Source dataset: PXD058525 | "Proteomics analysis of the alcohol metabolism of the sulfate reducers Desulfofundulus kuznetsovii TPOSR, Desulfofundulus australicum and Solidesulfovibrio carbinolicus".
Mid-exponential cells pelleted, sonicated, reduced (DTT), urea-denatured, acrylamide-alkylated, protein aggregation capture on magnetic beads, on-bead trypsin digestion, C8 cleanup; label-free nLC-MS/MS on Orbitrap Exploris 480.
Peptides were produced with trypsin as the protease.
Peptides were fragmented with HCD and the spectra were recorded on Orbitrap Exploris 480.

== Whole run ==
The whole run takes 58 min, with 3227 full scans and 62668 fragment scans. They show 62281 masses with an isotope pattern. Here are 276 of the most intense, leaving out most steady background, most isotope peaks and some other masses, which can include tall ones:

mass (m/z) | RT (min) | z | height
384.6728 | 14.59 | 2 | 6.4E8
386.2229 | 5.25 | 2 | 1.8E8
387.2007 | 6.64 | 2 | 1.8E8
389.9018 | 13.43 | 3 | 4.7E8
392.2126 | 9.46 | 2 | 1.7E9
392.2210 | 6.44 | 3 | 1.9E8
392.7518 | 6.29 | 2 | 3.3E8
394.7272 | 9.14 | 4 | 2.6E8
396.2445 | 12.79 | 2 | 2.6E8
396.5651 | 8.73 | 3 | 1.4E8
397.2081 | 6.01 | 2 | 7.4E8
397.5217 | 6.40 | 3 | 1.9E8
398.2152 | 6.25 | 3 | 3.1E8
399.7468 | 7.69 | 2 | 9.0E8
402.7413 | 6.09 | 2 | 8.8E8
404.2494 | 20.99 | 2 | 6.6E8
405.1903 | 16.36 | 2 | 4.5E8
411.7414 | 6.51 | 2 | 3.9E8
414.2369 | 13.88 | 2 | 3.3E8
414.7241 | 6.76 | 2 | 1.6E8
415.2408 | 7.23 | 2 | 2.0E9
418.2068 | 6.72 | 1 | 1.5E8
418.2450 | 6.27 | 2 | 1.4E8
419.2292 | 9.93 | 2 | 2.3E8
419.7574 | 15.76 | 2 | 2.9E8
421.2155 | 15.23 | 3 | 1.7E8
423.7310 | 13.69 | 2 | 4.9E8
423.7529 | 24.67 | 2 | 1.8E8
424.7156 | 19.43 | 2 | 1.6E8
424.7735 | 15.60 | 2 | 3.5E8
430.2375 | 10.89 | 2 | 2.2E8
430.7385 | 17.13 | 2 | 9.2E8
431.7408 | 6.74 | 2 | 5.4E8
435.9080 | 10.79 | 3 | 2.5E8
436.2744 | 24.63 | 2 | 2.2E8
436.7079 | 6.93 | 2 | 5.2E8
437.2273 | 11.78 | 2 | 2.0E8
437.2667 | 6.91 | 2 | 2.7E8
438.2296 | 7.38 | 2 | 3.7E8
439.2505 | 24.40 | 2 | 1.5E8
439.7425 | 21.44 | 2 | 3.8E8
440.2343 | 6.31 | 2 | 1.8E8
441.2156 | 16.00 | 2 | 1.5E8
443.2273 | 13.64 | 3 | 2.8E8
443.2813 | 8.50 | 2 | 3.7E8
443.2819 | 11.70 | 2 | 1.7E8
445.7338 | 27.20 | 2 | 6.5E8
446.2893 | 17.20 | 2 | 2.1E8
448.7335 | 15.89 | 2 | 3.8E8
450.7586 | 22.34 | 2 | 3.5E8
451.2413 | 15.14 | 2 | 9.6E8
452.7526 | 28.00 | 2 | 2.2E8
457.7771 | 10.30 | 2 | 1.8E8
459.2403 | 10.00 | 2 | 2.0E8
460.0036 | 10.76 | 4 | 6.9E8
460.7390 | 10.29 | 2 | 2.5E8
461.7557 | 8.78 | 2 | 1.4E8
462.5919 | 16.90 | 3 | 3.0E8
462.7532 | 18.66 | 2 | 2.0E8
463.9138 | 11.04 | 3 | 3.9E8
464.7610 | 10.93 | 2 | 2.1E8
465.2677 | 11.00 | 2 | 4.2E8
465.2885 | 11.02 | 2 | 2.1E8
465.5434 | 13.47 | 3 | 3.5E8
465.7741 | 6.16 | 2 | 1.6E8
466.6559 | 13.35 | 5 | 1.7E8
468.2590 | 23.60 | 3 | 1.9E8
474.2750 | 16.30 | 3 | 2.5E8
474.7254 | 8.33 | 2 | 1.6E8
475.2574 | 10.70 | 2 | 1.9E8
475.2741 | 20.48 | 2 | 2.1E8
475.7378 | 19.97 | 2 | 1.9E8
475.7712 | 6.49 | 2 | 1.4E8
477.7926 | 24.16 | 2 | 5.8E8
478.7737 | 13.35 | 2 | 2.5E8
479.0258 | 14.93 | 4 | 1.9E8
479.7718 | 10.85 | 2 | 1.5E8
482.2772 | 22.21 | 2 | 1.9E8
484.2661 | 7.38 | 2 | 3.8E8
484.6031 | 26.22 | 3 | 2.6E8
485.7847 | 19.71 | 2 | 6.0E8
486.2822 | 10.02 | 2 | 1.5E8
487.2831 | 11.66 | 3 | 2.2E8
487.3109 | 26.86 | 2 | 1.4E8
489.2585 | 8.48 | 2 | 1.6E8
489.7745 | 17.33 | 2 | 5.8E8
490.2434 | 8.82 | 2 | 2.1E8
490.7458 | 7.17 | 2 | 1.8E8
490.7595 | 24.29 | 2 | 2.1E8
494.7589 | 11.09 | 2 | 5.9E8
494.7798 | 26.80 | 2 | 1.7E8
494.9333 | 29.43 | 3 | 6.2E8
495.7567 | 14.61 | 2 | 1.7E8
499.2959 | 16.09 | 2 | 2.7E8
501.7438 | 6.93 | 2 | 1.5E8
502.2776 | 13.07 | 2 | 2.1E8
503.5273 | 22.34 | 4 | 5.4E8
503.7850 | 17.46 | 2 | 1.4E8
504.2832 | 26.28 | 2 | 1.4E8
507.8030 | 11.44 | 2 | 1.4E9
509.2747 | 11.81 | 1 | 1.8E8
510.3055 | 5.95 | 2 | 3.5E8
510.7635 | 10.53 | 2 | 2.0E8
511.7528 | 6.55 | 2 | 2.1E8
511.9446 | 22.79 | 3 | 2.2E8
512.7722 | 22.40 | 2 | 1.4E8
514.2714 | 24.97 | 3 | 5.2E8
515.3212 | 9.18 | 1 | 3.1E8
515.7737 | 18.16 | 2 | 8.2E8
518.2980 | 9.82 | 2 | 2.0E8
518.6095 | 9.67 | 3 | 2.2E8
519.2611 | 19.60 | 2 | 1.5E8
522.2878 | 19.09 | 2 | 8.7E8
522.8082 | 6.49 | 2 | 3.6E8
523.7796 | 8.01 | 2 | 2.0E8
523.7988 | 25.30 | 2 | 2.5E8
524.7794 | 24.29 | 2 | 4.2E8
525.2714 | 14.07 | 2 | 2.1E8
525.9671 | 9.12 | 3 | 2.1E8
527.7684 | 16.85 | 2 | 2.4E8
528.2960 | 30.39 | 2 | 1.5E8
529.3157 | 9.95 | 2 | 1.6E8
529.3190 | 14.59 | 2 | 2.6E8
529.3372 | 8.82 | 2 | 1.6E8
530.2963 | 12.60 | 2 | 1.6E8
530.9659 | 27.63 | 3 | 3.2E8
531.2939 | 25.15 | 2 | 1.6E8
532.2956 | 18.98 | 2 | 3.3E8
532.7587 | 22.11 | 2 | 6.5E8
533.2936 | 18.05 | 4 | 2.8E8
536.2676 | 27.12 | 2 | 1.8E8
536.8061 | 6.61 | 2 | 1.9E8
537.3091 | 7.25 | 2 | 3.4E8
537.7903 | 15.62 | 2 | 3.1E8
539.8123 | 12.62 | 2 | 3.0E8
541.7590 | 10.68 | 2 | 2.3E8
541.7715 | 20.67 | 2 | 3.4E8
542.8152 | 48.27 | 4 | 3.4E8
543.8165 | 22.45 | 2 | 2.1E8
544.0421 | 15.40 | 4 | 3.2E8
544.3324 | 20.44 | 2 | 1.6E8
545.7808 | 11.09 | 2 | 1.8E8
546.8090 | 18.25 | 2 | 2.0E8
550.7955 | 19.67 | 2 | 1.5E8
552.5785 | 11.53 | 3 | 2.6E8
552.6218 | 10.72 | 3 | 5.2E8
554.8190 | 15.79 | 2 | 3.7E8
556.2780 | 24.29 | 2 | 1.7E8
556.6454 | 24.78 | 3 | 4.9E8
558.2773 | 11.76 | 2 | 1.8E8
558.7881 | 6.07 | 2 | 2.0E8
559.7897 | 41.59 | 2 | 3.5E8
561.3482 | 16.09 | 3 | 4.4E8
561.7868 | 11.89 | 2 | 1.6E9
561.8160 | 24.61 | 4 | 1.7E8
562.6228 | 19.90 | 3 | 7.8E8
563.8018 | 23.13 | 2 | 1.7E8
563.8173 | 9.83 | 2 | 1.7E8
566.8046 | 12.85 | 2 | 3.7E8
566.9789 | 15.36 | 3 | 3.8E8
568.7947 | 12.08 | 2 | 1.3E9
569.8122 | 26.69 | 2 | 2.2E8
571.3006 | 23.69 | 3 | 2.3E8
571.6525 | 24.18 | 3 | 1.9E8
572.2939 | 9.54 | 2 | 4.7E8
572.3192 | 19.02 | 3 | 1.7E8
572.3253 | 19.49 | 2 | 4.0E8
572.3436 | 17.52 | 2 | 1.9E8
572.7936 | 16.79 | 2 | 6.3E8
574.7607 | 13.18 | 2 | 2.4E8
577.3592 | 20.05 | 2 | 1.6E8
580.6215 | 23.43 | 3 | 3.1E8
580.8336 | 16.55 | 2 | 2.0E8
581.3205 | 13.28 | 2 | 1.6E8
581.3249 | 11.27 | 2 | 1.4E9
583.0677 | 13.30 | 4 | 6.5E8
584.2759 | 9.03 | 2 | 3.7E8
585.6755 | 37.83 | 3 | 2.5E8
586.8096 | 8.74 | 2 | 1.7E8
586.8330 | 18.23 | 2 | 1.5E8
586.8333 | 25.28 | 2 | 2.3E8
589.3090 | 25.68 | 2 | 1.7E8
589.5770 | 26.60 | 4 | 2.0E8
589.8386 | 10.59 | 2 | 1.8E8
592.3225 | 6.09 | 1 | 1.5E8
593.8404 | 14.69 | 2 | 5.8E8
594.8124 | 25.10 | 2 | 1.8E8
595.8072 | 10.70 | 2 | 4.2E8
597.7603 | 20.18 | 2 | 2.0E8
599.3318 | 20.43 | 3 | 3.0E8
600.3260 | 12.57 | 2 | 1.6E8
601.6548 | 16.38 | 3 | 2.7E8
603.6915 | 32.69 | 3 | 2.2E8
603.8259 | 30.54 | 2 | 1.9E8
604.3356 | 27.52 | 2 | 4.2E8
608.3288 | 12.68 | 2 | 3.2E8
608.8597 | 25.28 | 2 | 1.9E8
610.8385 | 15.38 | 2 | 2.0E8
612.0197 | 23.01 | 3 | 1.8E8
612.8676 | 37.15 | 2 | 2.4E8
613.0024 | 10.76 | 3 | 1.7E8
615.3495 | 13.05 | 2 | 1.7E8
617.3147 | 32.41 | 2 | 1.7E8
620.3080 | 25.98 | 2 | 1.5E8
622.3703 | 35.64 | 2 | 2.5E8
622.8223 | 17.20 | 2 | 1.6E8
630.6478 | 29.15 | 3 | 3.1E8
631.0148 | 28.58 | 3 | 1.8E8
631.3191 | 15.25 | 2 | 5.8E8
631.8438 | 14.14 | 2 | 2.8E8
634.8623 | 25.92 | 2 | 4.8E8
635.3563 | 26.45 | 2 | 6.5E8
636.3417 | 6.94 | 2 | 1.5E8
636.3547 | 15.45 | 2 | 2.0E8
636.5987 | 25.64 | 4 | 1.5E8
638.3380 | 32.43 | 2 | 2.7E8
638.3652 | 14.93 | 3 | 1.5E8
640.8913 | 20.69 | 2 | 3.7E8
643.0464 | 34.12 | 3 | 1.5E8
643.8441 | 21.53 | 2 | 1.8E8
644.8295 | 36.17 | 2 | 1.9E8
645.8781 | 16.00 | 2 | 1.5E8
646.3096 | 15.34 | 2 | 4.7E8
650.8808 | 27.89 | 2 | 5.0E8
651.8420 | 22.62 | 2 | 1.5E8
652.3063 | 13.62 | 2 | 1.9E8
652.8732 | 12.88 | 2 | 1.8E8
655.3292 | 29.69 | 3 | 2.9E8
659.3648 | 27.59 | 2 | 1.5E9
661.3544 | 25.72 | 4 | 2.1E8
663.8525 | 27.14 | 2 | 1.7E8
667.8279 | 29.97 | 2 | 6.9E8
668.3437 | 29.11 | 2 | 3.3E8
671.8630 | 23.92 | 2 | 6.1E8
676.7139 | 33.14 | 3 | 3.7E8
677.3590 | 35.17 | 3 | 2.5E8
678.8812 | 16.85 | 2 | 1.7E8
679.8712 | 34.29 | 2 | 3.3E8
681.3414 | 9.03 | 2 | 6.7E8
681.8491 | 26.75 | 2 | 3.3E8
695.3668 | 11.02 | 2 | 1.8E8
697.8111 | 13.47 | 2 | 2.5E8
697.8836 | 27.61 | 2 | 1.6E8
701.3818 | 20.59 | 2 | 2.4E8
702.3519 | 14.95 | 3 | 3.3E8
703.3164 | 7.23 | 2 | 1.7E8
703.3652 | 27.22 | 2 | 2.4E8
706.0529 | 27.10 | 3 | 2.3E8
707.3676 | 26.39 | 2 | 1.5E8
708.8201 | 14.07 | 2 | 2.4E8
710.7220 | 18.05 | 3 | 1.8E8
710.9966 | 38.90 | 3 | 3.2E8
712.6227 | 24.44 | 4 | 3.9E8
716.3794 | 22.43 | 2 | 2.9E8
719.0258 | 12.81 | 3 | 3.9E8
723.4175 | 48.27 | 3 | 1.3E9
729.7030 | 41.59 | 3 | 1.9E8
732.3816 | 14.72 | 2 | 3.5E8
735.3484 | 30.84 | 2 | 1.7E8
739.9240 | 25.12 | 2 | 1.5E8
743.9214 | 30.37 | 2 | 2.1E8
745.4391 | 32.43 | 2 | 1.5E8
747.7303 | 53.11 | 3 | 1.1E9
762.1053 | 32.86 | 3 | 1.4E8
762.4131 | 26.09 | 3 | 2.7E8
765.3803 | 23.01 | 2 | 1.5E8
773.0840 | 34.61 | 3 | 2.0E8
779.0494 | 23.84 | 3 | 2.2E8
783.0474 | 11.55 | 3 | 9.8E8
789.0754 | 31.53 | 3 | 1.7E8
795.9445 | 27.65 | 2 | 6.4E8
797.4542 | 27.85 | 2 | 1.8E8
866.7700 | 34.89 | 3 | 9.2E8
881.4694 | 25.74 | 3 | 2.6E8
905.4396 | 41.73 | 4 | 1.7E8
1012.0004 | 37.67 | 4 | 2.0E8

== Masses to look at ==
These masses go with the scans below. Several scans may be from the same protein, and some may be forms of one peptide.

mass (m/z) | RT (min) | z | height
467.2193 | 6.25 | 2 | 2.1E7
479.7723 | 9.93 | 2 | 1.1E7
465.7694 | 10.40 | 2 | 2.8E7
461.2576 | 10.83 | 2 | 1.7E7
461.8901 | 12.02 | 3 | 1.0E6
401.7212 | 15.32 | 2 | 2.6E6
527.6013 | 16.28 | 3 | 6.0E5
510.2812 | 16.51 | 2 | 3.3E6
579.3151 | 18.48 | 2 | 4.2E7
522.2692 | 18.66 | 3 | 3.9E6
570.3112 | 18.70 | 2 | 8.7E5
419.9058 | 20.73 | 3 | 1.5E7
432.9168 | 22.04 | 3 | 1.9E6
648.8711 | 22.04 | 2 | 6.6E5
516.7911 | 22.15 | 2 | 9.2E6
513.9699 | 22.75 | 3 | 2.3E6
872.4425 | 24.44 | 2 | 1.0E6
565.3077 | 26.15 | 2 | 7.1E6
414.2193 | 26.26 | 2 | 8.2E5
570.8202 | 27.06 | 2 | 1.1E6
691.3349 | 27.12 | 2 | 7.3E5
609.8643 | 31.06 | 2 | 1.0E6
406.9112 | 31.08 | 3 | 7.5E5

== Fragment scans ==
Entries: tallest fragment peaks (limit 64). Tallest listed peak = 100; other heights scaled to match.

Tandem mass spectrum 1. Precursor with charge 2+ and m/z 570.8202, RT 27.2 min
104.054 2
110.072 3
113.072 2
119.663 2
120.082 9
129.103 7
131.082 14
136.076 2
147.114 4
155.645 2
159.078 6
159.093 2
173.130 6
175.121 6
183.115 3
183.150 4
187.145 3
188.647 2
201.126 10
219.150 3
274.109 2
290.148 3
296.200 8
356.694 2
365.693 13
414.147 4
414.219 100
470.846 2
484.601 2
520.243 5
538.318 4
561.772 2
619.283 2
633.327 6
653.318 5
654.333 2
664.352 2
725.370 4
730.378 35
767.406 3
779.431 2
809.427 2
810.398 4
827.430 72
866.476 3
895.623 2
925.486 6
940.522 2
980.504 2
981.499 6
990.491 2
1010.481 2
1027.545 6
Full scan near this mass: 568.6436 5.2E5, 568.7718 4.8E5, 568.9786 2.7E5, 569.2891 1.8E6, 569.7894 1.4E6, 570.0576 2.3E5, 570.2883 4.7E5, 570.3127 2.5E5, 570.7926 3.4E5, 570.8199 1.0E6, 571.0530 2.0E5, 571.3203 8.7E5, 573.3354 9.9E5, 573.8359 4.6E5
What each peak is:
175.121,y1
290.148,y2
520.243,y4
633.327,y5
730.378,y6
365.693,y6++
827.430,y7
414.219,y7++
940.522,y8
1027.545,y9
201.126,b2
356.694,y6-H2O++
809.427,y7-H2O
810.398,y7-NH3
183.115,b2-H2O
296.200,b3-H2O
173.130,a2
653.318,int(PPLTED)
Likeliest peptide: ISIPPLTEDR [0.99]

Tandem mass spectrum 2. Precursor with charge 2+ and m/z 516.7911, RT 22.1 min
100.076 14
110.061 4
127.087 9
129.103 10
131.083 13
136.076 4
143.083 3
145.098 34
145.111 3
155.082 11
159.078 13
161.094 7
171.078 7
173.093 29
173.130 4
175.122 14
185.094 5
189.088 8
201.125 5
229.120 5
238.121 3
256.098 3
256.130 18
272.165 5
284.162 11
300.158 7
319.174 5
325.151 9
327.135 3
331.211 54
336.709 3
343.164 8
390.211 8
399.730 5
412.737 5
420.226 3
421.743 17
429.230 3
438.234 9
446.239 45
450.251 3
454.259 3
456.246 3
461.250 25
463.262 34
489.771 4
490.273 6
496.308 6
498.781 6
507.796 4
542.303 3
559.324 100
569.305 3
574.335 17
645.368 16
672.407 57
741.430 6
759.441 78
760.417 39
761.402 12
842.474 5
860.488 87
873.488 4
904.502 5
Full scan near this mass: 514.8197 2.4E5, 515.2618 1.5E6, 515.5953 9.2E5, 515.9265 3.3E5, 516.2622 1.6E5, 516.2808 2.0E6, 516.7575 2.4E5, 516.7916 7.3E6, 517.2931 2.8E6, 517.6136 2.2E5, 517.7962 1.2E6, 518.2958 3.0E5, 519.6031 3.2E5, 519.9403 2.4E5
What each peak is:
175.122,y1
331.211,y3
446.239,y4
559.324,y5
672.407,y6
336.709,y6++
759.441,y7
860.488,y8
173.093,b2
741.430,y7-H2O
842.474,y8-H2O
421.743,y8-H2O++
155.082,b2-H2O
256.130,b3-H2O
343.164,b4-H2O
456.246,b5-H2O
145.098,a2
161.094,int(TS-CO)
171.078,int(TS-H2O)
173.130,int(SL-CO)
189.088,int(TS)
201.125,int(SL)
229.120,int(LD)
Likeliest peptide: ATTSLLDGVR [0.99]
Further peaks fit a co-eluting peptide: SALDALAASGR/2 at m/z 516.28, with b2 159.078, b3 272.165, y3 319.174, y4 390.211, y5 461.250, y6 574.335, y7 645.368, y9 873.488

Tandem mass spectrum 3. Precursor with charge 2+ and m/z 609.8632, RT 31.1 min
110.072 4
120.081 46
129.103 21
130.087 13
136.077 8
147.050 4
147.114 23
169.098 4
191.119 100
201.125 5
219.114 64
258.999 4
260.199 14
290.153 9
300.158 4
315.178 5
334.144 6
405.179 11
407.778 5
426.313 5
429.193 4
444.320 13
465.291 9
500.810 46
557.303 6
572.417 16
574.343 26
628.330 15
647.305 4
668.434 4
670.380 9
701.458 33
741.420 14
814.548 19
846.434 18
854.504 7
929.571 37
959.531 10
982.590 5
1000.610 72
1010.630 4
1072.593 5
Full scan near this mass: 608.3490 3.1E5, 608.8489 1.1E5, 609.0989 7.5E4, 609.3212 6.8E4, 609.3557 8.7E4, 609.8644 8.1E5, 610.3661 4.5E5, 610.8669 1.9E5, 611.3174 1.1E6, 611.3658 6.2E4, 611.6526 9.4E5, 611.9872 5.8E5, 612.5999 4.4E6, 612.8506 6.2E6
What each peak is:
147.114,y1
260.199,y2
444.320,y4
572.417,y5
701.458,y6
814.548,y7
407.778,y7++
929.571,y8
465.291,y8++
1000.610,y9
500.810,y9++
574.343,y10++
219.114,b2
290.153,b3
405.179,b4
647.305,b6
846.434,b8
959.531,b9
1072.593,b10
129.103,y1-H2O
130.087,y1-NH3
426.313,y4-H2O
982.590,y9-H2O
191.119,a2
300.158,int(ADI)
334.144,int(FAD)
120.081,immonium F
Likeliest peptide: AFADIEKAILK [0.99]

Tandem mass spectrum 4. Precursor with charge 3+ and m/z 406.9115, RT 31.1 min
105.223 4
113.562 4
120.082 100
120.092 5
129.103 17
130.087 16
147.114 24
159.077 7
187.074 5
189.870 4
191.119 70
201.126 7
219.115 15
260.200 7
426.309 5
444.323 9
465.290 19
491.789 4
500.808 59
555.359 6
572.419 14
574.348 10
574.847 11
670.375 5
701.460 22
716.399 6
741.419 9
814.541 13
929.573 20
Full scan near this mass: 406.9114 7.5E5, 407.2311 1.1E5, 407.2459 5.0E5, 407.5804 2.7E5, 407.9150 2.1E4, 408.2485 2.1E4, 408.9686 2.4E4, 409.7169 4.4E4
Same neutral mass as scan 3, at another charge and at about the same time. Shared peaks include scan 3's y4, y5, y6, y7, y8, y8++, y9++ and y10++.
What each peak is:
147.114,y1
260.200,y2
444.323,y4
572.419,y5
701.460,y6
814.541,y7
929.573,y8
465.290,y8++
500.808,y9++
574.348,y10++
219.115,b2
129.103,y1-H2O
130.087,y1-NH3
426.309,y4-H2O
191.119,a2
159.077,int(AD-CO)
187.074,int(AD)
120.082,immonium F
574.847,y10++ 13C
Likeliest peptide: AFADIEKAILK [0.99]

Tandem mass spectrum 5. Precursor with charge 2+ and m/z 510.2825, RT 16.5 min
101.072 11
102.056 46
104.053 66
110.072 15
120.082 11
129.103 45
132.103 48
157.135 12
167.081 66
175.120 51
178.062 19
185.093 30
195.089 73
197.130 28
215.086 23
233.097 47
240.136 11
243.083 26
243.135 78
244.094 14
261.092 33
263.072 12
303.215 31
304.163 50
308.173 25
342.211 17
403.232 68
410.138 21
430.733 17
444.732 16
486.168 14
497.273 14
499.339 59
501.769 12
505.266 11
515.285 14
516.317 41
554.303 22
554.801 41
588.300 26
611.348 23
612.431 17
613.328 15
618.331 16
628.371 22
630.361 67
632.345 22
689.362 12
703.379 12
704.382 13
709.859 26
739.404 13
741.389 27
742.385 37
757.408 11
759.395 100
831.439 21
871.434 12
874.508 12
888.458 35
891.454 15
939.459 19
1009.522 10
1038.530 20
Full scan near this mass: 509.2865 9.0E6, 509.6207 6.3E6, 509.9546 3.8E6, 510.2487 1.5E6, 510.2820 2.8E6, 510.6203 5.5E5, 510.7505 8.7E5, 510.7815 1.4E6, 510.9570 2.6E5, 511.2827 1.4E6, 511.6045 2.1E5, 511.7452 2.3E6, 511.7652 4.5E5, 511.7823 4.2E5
What each peak is:
132.103,y1
505.266,y4
891.454,y7
515.285,b4
628.371,b5
888.458,b7
444.732,b7++
243.135,y2-H2O
240.136,b2-H2O
497.273,b4-H2O
611.348,b5-NH3
742.385,b6-NH3
871.434,b7-NH3
501.769,prec-NH3++
102.056,immonium E
104.053,immonium M
Likeliest peptide: KEKEIMEI [0.80] / other [0.20]

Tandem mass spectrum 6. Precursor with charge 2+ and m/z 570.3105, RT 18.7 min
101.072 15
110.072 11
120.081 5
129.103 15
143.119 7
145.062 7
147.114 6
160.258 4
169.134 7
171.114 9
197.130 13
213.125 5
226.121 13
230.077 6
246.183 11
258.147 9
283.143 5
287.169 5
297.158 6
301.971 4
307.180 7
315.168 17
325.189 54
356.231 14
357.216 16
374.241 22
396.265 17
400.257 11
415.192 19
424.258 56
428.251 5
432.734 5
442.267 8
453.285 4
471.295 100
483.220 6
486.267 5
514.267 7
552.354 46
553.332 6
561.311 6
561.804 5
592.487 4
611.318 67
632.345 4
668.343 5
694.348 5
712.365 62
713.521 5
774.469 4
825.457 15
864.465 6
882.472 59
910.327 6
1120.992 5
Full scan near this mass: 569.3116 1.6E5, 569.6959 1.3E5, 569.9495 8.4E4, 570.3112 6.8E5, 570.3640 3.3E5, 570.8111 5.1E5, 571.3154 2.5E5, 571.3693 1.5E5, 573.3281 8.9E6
What each peak is:
147.114,y1
415.192,y4
514.267,y5
611.318,y6
712.365,y7
825.457,y8
882.472,y9
145.062,b2
258.147,b3
315.168,b4
428.251,b5
129.103,y1-H2O
283.143,y3-H2O
694.348,y7-H2O
864.465,y9-H2O
432.734,y9-H2O++
297.158,b4-H2O
400.257,a5
561.311,prec-H2O++
561.804,prec-NH3++
Likeliest peptide: SGLGLTPVND(-18.01)GK [0.85] / other [0.15]

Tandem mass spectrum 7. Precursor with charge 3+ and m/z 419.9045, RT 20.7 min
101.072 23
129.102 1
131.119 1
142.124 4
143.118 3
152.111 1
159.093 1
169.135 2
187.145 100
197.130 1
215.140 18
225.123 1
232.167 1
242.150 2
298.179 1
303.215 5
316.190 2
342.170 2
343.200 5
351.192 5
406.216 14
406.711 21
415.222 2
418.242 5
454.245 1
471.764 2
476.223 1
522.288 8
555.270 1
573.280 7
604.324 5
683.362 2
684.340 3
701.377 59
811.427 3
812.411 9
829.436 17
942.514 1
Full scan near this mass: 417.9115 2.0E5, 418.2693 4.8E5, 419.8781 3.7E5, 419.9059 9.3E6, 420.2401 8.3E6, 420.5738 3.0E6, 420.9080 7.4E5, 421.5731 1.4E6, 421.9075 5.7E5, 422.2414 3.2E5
What each peak is:
303.215,y2
152.111,y2++
418.242,y3
604.324,y4
701.377,y5
351.192,y5++
829.436,y6
415.222,y6++
942.514,y7
471.764,y7++
522.288,y8++
215.140,b2
316.190,b3
129.102,y1-H2O
683.362,y5-H2O
811.427,y6-H2O
812.411,y6-NH3
406.216,y6-H2O++
406.711,y6-NH3++
197.130,b2-H2O
298.179,b3-H2O
187.145,a2
242.150,int(IQ)
343.200,int(TIQ)
555.270,int(PWDR)
101.072,immonium Q
159.093,immonium W
Likeliest peptide: TITIQPWDRK [0.99]

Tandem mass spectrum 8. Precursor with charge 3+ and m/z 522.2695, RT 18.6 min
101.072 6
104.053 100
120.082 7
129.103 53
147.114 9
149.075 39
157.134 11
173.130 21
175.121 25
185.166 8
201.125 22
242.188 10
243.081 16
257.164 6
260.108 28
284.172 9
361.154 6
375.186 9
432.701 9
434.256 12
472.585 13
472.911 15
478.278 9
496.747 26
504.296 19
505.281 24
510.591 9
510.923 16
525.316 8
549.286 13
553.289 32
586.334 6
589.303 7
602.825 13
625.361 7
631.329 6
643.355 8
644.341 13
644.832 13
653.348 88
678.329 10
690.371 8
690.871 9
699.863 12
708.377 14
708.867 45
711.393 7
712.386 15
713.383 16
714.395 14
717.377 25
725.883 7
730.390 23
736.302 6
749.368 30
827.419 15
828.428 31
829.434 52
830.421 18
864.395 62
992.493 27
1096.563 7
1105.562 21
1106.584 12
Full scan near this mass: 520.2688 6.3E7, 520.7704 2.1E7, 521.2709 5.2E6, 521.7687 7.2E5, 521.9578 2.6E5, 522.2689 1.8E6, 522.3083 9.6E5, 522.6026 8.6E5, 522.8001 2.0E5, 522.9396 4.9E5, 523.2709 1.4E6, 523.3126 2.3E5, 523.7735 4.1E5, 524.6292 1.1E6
What each peak is:
147.114,y1
434.256,y3
549.286,y4
678.329,y5
749.368,y6
375.186,y6++
864.395,y7
432.701,y7++
992.493,y8
496.747,y8++
1105.562,y9
553.289,y9++
602.825,y10++
653.348,y11++
717.377,y12++
260.108,b2
361.154,b3
129.103,y1-H2O
644.341,y11-H2O++
644.832,y11-NH3++
708.377,y12-H2O++
708.867,y12-NH3++
243.081,b2-NH3
173.130,int(TV-CO)
201.125,int(TV)
242.188,int(LK)
101.072,immonium Q
104.053,immonium M
Likeliest peptide: MQTVLKDAEDRMK [0.99]

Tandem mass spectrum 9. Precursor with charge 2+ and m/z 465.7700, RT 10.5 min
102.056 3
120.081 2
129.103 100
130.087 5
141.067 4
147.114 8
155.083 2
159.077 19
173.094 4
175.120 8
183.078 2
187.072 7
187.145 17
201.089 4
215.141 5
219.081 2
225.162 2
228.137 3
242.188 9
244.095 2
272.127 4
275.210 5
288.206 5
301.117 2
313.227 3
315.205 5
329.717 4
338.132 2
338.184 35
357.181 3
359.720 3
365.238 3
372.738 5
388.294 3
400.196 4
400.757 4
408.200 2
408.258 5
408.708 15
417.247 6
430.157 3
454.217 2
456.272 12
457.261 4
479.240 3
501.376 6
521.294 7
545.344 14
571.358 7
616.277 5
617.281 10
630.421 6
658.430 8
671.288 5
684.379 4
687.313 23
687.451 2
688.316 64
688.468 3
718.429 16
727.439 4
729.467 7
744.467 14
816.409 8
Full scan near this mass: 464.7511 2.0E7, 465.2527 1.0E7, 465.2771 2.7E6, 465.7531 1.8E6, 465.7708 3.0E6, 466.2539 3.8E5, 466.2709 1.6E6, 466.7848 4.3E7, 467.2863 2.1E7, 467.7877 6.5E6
What each peak is:
147.114,y1
275.210,y2
388.294,y3
501.376,y4
630.421,y5
744.467,y6
372.738,y6++
408.258,y7++
187.072,b2
301.117,b3
430.157,b4
129.103,y1-H2O
130.087,y1-NH3
727.439,y6-NH3
159.077,a2
457.261,prec-NH3++
102.056,immonium E
Likeliest peptide: DANELLKK [0.99]

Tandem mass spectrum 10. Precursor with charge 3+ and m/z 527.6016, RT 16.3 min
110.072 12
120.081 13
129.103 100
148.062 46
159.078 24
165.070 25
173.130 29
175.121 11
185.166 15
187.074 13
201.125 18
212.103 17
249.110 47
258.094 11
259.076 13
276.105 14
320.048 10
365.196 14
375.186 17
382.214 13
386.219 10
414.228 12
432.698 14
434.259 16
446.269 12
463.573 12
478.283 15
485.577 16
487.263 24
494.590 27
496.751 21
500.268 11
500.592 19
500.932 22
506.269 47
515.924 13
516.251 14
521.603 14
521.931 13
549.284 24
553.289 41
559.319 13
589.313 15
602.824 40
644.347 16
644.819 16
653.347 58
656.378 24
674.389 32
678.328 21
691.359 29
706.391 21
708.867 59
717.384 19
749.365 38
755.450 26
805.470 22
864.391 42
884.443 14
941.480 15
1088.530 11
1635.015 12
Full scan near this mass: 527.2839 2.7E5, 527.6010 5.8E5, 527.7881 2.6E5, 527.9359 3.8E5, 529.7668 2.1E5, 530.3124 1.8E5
Against scan 8, this peptide measures about 16.00 Da heavier. The peaks in common include scan 8's y6, y6++, y7, y7++, y8++, y9++, y10++ and y11++. Moved by the same mass: that scan's b2 to 276.105.
What each peak is:
434.259,y3
549.284,y4
678.328,y5
749.365,y6
375.186,y6++
864.391,y7
432.698,y7++
496.751,y8++
553.289,y9++
602.824,y10++
653.347,y11++
276.105,b2
129.103,y1-H2O
644.347,y11-H2O++
708.867,y12-NH3++
212.103,b2-CH4SO
258.094,b2-H2O
259.076,b2-NH3
506.269,prec-CH4SO+++
521.603,prec-H2O+++
521.931,prec-NH3+++
Likeliest peptide: M(+15.99)QTVLKDAEDRMK [0.99]

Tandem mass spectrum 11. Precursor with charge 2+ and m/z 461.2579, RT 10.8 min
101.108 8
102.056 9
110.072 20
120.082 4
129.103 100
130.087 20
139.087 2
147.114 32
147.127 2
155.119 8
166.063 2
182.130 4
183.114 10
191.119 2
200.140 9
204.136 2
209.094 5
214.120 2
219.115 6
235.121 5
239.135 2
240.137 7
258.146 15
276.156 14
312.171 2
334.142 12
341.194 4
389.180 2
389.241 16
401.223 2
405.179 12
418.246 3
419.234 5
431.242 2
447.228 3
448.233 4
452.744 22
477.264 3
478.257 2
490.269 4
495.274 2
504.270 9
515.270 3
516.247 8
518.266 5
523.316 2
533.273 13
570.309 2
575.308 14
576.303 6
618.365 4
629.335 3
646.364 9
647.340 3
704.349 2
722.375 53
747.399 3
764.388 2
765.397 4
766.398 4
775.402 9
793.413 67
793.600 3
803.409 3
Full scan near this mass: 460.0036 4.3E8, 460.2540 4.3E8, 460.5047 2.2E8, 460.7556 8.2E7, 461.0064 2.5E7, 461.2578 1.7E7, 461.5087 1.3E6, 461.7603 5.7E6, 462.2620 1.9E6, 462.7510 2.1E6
What each peak is:
147.114,y1
276.156,y2
389.241,y3
504.270,y4
575.308,y5
722.375,y6
793.413,y7
200.140,b2
418.246,b4
533.273,b5
646.364,b6
775.402,b7
129.103,y1-H2O
130.087,y1-NH3
258.146,y2-H2O
182.130,b2-H2O
183.114,b2-NH3
401.223,b4-NH3
516.247,b5-NH3
629.335,b6-NH3
101.108,a1
618.365,a6
452.744,prec-NH3++
191.119,int(AF-CO)
219.115,int(AF)
334.142,int(FAD)
405.179,int(AFAD)
447.228,int(FADI)
102.056,immonium E
120.082,immonium F
Likeliest peptide: KAFADIEK [0.99]

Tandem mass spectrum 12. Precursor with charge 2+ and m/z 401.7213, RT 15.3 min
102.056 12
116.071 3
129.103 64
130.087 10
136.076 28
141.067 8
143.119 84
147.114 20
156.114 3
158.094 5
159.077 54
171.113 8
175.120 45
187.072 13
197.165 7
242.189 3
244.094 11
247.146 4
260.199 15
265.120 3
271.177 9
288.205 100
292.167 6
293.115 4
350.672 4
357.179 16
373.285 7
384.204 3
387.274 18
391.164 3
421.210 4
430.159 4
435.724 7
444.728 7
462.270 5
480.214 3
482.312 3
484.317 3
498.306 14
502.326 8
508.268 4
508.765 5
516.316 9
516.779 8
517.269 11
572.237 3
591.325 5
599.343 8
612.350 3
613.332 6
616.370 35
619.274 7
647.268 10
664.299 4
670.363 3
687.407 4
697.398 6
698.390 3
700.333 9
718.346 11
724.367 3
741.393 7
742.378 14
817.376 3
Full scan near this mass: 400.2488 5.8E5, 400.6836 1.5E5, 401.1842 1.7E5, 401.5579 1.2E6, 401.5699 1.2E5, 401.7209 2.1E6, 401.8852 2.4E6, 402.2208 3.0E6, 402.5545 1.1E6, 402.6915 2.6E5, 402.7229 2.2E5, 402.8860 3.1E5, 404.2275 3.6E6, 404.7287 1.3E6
Compared with scan 9, the neutral mass is about 128.10 Da lighter. Recurring here: scan 9's b2, b4 and y1. Moved by the same mass: scan 9's y3 to 260.199 (y2 here), y4 to 373.285 (y3 here), y5 to 502.326 (y4 here), y6 to 616.370 (y5 here).
What each peak is:
147.114,y1
260.199,y2
373.285,y3
502.326,y4
616.370,y5
687.407,y6
187.072,b2
430.159,b4
129.103,y1-H2O
130.087,y1-NH3
242.189,y2-H2O
484.317,y4-H2O
599.343,y5-NH3
159.077,a2
357.179,int(NEL)
102.056,immonium E
Likeliest peptide: DANELLK [0.95]

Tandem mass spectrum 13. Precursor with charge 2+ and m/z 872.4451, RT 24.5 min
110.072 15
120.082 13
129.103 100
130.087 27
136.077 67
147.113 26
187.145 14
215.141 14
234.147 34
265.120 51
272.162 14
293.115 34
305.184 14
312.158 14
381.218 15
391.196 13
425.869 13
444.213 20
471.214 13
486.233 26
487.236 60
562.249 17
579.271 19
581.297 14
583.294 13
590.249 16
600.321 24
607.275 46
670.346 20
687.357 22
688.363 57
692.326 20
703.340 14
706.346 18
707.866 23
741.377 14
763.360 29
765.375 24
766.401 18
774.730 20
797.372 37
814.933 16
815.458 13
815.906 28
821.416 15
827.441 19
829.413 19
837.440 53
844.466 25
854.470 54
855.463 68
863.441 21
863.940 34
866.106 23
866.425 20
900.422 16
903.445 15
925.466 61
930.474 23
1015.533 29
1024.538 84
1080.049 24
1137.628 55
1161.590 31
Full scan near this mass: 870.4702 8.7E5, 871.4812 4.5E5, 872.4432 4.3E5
What each peak is:
147.113,y1
234.147,y2
381.218,y3
581.297,y5
797.372,y7
925.466,y8
1024.538,y9
1137.628,y10
707.866,y12++
765.375,y13++
815.906,y14++
215.141,b2
444.213,b4
607.275,b5
129.103,y1-H2O
130.087,y1-NH3
312.158,b3-H2O
590.249,b5-NH3
703.340,b6-NH3
187.145,a2
863.441,prec-H2O++
863.940,prec-NH3++
120.082,immonium F
136.077,immonium Y
Likeliest peptide: LTDNYIVKTDEAFSK [0.99]

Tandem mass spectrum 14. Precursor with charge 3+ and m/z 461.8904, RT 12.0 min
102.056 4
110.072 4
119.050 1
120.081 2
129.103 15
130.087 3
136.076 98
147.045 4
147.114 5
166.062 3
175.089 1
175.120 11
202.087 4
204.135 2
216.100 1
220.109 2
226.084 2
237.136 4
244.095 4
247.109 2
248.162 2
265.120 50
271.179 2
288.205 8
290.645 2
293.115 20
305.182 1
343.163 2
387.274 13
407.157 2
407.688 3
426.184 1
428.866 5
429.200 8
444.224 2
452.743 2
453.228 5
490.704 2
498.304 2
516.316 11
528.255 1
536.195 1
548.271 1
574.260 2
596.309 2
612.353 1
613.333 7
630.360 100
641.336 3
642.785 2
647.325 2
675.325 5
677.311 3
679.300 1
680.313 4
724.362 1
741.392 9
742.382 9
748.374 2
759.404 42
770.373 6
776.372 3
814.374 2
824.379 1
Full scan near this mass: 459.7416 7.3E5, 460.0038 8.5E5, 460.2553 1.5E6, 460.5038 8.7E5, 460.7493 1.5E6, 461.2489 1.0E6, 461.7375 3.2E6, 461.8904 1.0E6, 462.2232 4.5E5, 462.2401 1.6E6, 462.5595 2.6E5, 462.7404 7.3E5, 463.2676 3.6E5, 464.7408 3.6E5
What each peak is:
147.114,y1
204.135,y2
305.182,y3
548.271,y5
677.311,y6
814.374,y7
407.688,y7++
574.260,y9++
642.785,y10++
428.866,y10+++
237.136,b2
129.103,y1-H2O
130.087,y1-NH3
102.056,immonium E
110.072,immonium H
120.081,immonium F
Likeliest peptide: VHFWHENETGK [0.90]
Further peaks fit a co-eluting peptide: YENEVIR/2 at m/z 461.74, with y1 175.120, y2 288.205, b2 293.115, y3 387.274, b3 407.157, y4 516.316, y5 630.360, y6 759.404

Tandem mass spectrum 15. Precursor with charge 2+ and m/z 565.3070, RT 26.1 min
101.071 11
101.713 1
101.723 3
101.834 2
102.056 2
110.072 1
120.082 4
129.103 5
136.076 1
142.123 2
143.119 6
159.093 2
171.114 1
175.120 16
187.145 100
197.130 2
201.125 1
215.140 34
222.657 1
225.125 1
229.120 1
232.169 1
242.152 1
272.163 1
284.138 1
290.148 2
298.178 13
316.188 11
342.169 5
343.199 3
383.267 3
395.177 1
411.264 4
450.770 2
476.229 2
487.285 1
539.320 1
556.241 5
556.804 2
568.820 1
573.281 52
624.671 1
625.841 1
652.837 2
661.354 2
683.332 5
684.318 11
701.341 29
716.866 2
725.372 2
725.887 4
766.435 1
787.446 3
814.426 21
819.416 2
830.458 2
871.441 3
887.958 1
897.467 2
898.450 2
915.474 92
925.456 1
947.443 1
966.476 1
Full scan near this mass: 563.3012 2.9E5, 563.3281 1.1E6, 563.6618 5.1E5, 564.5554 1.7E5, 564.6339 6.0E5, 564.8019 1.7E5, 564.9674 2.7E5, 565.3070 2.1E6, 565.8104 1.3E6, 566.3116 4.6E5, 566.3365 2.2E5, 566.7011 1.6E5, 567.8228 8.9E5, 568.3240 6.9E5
Against scan 7, this peptide measures about 128.09 Da lighter. The peaks in common include that scan's b2 and b3. Moved by the same mass: that scan's y2 to 175.120 (y1 here), y3 to 290.148 (y2 here), y4 to 476.229 (y3 here), y5 to 573.281 (y4 here), y6 to 701.341 (y5 here).
What each peak is:
175.120,y1
290.148,y2
476.229,y3
573.281,y4
701.341,y5
814.426,y6
915.474,y7
215.140,b2
316.188,b3
683.332,y5-H2O
684.318,y5-NH3
342.169,y5-H2O++
897.467,y7-H2O
898.450,y7-NH3
197.130,b2-H2O
298.178,b3-H2O
411.264,b4-H2O
539.320,b5-H2O
187.145,a2
242.152,int(IQ)
343.199,int(TIQ)
101.071,immonium Q
159.093,immonium W
Likeliest peptide: TITIQPWDR [0.99]

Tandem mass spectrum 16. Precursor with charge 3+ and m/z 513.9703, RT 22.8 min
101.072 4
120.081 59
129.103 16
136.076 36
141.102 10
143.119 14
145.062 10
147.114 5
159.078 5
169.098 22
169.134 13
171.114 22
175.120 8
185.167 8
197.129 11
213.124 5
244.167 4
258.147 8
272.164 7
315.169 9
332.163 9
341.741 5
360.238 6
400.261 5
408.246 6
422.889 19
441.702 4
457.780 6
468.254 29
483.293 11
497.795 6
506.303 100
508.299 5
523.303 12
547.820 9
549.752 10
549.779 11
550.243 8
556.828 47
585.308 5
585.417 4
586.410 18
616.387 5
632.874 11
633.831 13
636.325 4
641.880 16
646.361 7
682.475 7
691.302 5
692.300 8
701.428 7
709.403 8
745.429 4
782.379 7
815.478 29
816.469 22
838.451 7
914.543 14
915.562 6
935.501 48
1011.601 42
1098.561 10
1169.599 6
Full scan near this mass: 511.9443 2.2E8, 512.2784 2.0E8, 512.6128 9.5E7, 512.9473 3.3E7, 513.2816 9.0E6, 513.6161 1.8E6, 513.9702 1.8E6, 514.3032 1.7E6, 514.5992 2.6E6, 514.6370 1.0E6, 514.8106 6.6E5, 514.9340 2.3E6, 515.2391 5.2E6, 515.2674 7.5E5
Against scan 6, this peptide measures about 400.28 Da heavier. The peaks in common include scan 6's b2, b3 and b4. Shifted by that mass: that scan's y4 to 815.478 (y7 here), y5 to 914.543 (y8 here), y6 to 1011.601 (y9 here).
What each peak is:
175.120,y1
586.410,y5
701.428,y6
815.478,y7
408.246,y7++
914.543,y8
457.780,y8++
1011.601,y9
506.303,y9++
556.828,y10++
641.880,y12++
145.062,b2
258.147,b3
315.169,b4
497.795,y9-NH3++
547.820,y10-H2O++
632.874,y12-H2O++
508.299,prec-NH3+++
272.164,int(GLT)
Likeliest peptide: SGLGLTPVNDGKIIR [0.99]
Further peaks fit a co-eluting peptide: GAFPAYPESVYGKR/3 at m/z 514.60, with y3 360.238, y4 523.303, y6 709.403, y7 838.451, y8 935.501, y9 1098.561, y10 1169.599

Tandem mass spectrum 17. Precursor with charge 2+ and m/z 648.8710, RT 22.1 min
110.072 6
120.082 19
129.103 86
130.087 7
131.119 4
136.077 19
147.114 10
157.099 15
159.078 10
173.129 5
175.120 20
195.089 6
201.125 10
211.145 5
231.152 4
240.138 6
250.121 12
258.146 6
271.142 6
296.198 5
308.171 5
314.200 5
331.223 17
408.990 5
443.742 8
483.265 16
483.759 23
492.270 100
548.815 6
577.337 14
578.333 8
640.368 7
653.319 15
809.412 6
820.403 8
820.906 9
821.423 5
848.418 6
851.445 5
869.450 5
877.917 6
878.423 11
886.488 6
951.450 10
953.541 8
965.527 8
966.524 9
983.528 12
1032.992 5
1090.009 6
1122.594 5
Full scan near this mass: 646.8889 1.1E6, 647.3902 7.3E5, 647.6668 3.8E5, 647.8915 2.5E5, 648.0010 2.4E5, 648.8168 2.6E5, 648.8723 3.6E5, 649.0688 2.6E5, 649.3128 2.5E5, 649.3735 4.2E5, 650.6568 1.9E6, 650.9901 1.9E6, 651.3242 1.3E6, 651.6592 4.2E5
Compared with scan 1, the neutral mass is about 156.10 Da heavier. The peaks in common include scan 1's b2 and y1. Shifted by that mass, divided by the ion's charge: scan 1's y6 to 886.488 (y7 here), y6++ to 443.742 (y7++ here), y7 to 983.528 (y8 here), y7++ to 492.270 (y8++ here).
What each peak is:
175.120,y1
331.223,y2
886.488,y7
443.742,y7++
983.528,y8
492.270,y8++
548.815,y9++
201.125,b2
966.524,b9
314.200,y2-NH3
869.450,y7-NH3
965.527,y8-H2O
483.265,y8-H2O++
483.759,y8-NH3++
296.198,b3-H2O
173.129,a2
640.368,prec-NH3++
211.145,int(IP)
653.319,int(PPLTED)
Likeliest peptide: ISIPPLTEDRR [0.98]

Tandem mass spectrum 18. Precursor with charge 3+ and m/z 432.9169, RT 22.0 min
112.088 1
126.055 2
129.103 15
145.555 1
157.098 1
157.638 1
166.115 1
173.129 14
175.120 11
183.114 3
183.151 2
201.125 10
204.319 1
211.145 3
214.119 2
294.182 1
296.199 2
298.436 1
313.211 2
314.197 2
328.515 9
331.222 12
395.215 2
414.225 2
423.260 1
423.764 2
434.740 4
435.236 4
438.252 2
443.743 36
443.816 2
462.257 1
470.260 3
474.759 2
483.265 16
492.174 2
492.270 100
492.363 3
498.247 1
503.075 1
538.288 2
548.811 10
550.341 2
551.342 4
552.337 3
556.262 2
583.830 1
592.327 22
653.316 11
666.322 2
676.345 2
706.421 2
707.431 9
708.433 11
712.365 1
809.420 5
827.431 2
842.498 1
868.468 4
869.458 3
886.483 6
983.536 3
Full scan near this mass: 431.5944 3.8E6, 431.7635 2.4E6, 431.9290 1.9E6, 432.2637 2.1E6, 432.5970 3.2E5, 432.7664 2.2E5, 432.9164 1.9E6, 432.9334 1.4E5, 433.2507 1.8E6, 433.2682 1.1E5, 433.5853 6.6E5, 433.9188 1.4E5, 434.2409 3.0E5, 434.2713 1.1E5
Same neutral mass as scan 17, at another charge and at about the same time. Shared peaks include that scan's b2, y1, y2, y7, y7++, y8, y8++ and y9++.
What each peak is:
175.120,y1
331.222,y2
166.115,y2++
676.345,y5
395.215,y6++
886.483,y7
443.743,y7++
983.536,y8
492.270,y8++
328.515,y8+++
548.811,y9++
592.327,y10++
201.125,b2
313.211,y2-H2O
314.197,y2-NH3
868.468,y7-H2O
869.458,y7-NH3
434.740,y7-H2O++
435.236,y7-NH3++
483.265,y8-H2O++
183.114,b2-H2O
296.199,b3-H2O
173.129,a2
183.151,int(IP-CO)
211.145,int(IP)
538.288,int(PPLTE)
556.262,int(PLTED)
653.316,int(PPLTED)
712.365,int(PLTEDR)
112.088,immonium R-NH3
Likeliest peptide: ISIPPLTEDRR [0.99]

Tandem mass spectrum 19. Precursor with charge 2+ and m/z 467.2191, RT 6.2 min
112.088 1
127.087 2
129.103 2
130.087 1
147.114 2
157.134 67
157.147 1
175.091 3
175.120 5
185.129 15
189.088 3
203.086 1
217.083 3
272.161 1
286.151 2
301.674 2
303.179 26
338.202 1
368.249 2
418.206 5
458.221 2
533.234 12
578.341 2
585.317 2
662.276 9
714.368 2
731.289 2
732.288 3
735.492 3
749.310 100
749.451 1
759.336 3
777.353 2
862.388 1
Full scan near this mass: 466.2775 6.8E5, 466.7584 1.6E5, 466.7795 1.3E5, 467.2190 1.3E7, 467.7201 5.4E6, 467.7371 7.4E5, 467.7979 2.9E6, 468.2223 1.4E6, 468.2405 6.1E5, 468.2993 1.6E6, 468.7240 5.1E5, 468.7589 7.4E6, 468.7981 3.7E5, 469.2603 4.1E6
What each peak is:
175.120,y1
303.179,y2
418.206,y3
533.234,y4
662.276,y5
749.310,y6
862.388,y7
185.129,b2
272.161,b3
286.151,y2-NH3
732.288,y6-NH3
157.134,a2
189.088,int(SE-CO)
217.083,int(SE)
112.088,immonium R-NH3
Likeliest peptide: AISEDDQR [0.99]

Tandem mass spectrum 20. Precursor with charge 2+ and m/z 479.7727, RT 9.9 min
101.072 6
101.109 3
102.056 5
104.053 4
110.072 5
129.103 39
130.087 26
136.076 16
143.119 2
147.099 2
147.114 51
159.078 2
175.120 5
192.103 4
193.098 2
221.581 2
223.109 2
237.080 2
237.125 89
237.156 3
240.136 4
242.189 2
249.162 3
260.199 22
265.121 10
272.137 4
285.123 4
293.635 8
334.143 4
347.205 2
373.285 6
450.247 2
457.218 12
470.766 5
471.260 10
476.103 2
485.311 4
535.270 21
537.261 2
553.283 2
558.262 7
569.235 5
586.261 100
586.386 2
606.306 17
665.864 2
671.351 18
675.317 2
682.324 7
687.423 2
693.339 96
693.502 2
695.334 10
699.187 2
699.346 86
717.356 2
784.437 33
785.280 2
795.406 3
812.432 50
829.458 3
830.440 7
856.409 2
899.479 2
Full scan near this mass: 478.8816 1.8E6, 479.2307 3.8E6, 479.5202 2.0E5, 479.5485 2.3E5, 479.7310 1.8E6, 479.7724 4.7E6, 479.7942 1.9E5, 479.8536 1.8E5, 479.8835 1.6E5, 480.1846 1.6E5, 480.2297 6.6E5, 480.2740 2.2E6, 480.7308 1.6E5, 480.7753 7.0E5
Compared with scan 12, this peptide measures about 156.10 Da heavier. Shared peaks include scan 12's y1, y2 and y3. Moved by the same mass: that scan's b4 to 586.261 (b5 here).
What each peak is:
147.114,y1
260.199,y2
373.285,y3
272.137,b2
457.218,b4
586.261,b5
293.635,b5++
699.346,b6
812.432,b7
129.103,y1-H2O
130.087,y1-NH3
242.189,y2-H2O
569.235,b5-NH3
285.123,b5-NH3++
682.324,b6-NH3
795.406,b7-NH3
671.351,a6
784.437,a7
470.766,prec-H2O++
471.260,prec-NH3++
101.109,immonium K
102.056,immonium E
Likeliest peptide: RDANELLK [0.99]

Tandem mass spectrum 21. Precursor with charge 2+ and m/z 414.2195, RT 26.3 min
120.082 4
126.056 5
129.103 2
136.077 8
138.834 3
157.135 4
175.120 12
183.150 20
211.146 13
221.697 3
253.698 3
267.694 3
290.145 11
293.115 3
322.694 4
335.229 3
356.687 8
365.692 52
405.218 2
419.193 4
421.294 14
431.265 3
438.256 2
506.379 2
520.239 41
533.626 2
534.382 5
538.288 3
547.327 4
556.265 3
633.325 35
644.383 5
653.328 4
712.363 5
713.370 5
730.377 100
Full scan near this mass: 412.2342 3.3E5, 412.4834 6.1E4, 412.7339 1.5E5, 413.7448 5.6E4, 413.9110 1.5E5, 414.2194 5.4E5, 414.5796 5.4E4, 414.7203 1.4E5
Against scan 1, the neutral mass is about 313.20 Da lighter. Recurring here: scan 1's y1, y2, y4, y5, y6 and y6++.
What each peak is:
175.120,y1
290.145,y2
419.193,y3
520.239,y4
633.325,y5
730.377,y6
365.692,y6++
538.288,b5
712.363,y6-H2O
356.687,y6-H2O++
405.218,prec-H2O++
183.150,int(PL-CO)
211.146,int(PL)
556.265,int(PLTED)
Likeliest peptide: PPLTEDR [0.99]

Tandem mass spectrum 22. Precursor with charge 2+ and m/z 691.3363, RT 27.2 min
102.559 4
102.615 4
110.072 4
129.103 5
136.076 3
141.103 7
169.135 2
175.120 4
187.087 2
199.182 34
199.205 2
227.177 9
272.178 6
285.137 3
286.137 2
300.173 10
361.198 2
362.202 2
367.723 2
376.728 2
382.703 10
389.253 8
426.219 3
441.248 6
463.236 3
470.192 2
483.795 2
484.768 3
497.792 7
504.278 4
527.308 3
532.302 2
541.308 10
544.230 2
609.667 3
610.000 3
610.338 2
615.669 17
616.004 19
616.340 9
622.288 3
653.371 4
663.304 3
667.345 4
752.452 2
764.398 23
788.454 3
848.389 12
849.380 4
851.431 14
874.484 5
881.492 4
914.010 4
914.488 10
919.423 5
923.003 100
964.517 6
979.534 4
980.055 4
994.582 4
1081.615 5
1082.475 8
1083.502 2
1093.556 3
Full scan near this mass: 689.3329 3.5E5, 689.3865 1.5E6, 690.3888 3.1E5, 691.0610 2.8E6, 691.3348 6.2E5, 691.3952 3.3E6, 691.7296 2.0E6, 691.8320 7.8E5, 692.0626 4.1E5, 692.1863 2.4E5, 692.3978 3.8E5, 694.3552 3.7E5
What each peak is:
622.288,y6
848.389,y8
919.423,y9
1082.475,y10
300.173,b2
463.236,b3
129.103,y1-H2O
272.178,a2
136.076,immonium Y
Likeliest peptide: LWYAPEGADMTK [0.90]

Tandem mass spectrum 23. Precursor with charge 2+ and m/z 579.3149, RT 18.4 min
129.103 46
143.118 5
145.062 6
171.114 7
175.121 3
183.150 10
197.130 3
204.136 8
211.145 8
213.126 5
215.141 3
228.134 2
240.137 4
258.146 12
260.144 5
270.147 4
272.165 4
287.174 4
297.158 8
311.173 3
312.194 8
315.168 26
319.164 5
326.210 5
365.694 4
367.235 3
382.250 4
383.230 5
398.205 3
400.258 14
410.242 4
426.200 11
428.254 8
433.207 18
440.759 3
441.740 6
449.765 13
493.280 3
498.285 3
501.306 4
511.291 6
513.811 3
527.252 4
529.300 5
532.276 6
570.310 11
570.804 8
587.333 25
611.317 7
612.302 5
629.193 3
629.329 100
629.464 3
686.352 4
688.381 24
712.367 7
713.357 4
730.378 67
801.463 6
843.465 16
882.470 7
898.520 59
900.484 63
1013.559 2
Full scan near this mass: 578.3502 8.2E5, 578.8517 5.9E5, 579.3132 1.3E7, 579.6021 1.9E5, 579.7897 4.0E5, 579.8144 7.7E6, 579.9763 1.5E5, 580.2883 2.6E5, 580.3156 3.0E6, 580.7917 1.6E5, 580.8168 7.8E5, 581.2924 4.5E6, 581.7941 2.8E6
Relative to scan 6, the neutral mass is about 18.01 Da heavier. Recurring here: scan 6's b2, b3, b4 and b5. Shifted by that mass: scan 6's y4 to 433.207, y5 to 532.276, y6 to 629.329, y7 to 730.378, y8 to 843.465.
What each peak is:
204.136,y2
319.164,y3
433.207,y4
532.276,y5
629.329,y6
730.378,y7
365.694,y7++
843.465,y8
900.484,y9
145.062,b2
258.146,b3
315.168,b4
428.254,b5
529.300,b6
129.103,y1-H2O
611.317,y6-H2O
612.302,y6-NH3
712.367,y7-H2O
713.357,y7-NH3
882.470,y9-H2O
441.740,y9-H2O++
498.285,y10-H2O++
240.137,b3-H2O
297.158,b4-H2O
410.242,b5-H2O
511.291,b6-H2O
287.174,a4
400.258,a5
501.306,a6
570.310,prec-H2O++
570.804,prec-NH3++
143.118,int(GL-CO)
171.114,int(GL)
197.130,int(PV)
215.141,int(LT)
228.134,int(GLG)
311.173,int(PVN)
312.194,int(LTP)
426.200,int(PVND)
Likeliest peptide: SGLGLTPVNDGK [0.99]
Further peaks fit a co-eluting peptide: MKPITPAPFR/2 at m/z 579.33, with y1 175.121, b2 260.144, y5 587.333, y6 688.381, y7 801.463, y8 898.520

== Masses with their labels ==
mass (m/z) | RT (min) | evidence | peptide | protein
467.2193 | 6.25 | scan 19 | AISEDDQR | frr
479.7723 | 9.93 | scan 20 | RDANELLK | frr
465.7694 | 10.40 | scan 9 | DANELLKK | frr
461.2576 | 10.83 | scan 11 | KAFADIEK | frr
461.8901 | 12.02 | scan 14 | VHFWHENETGK | DNA primase (A0A4P6HXX7)
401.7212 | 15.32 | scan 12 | DANELLK | frr
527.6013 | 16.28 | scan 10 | M(+15.99)QTVLKDAEDRMK | frr
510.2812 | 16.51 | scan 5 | KEKEIMEI (uncertain) | frr, if the peptide is right
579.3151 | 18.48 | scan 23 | SGLGLTPVNDGK | frr
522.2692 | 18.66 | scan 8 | MQTVLKDAEDRMK | frr
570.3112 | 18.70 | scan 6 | SGLGLTPVND(-18.01)GK | frr
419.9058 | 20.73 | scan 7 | TITIQPWDRK | frr
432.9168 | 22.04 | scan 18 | ISIPPLTEDRR | frr
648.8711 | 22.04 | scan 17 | ISIPPLTEDRR | frr
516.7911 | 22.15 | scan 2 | ATTSLLDGVR | frr
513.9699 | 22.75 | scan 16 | SGLGLTPVNDGKIIR | frr
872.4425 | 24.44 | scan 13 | LTDNYIVKTDEAFSK | frr
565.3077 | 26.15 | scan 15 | TITIQPWDR | frr
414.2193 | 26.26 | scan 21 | PPLTEDR | frr
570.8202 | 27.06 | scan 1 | ISIPPLTEDR | frr
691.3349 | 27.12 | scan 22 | LWYAPEGADMTK | DNA primase (A0A4P6HXX7)
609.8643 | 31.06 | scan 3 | AFADIEKAILK | frr
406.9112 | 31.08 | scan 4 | AFADIEKAILK | frr

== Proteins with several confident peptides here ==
- Scans 1, 2, 3, 4, 6, 7, 8, 9, 10, 11, 12, 13, 15, 16, 17, 18, 19, 20, 21 and 23: 16 peptides of Ribosome-recycling factor (frr, A0A4P6HIY7, Solidesulfovibrio carbinolicus). These scans cover residues 1-13, 31-40, 63-109, 132-140, 146-153 and 162-176 of its 184 residues. Scan 5 may belong here too.
- Scans 14 and 22: 2 peptides of DNA primase (C3Y92_02275, A0A4P6HXX7, Solidesulfovibrio carbinolicus). These scans cover residues 326-336 and 395-406 of its 752 residues.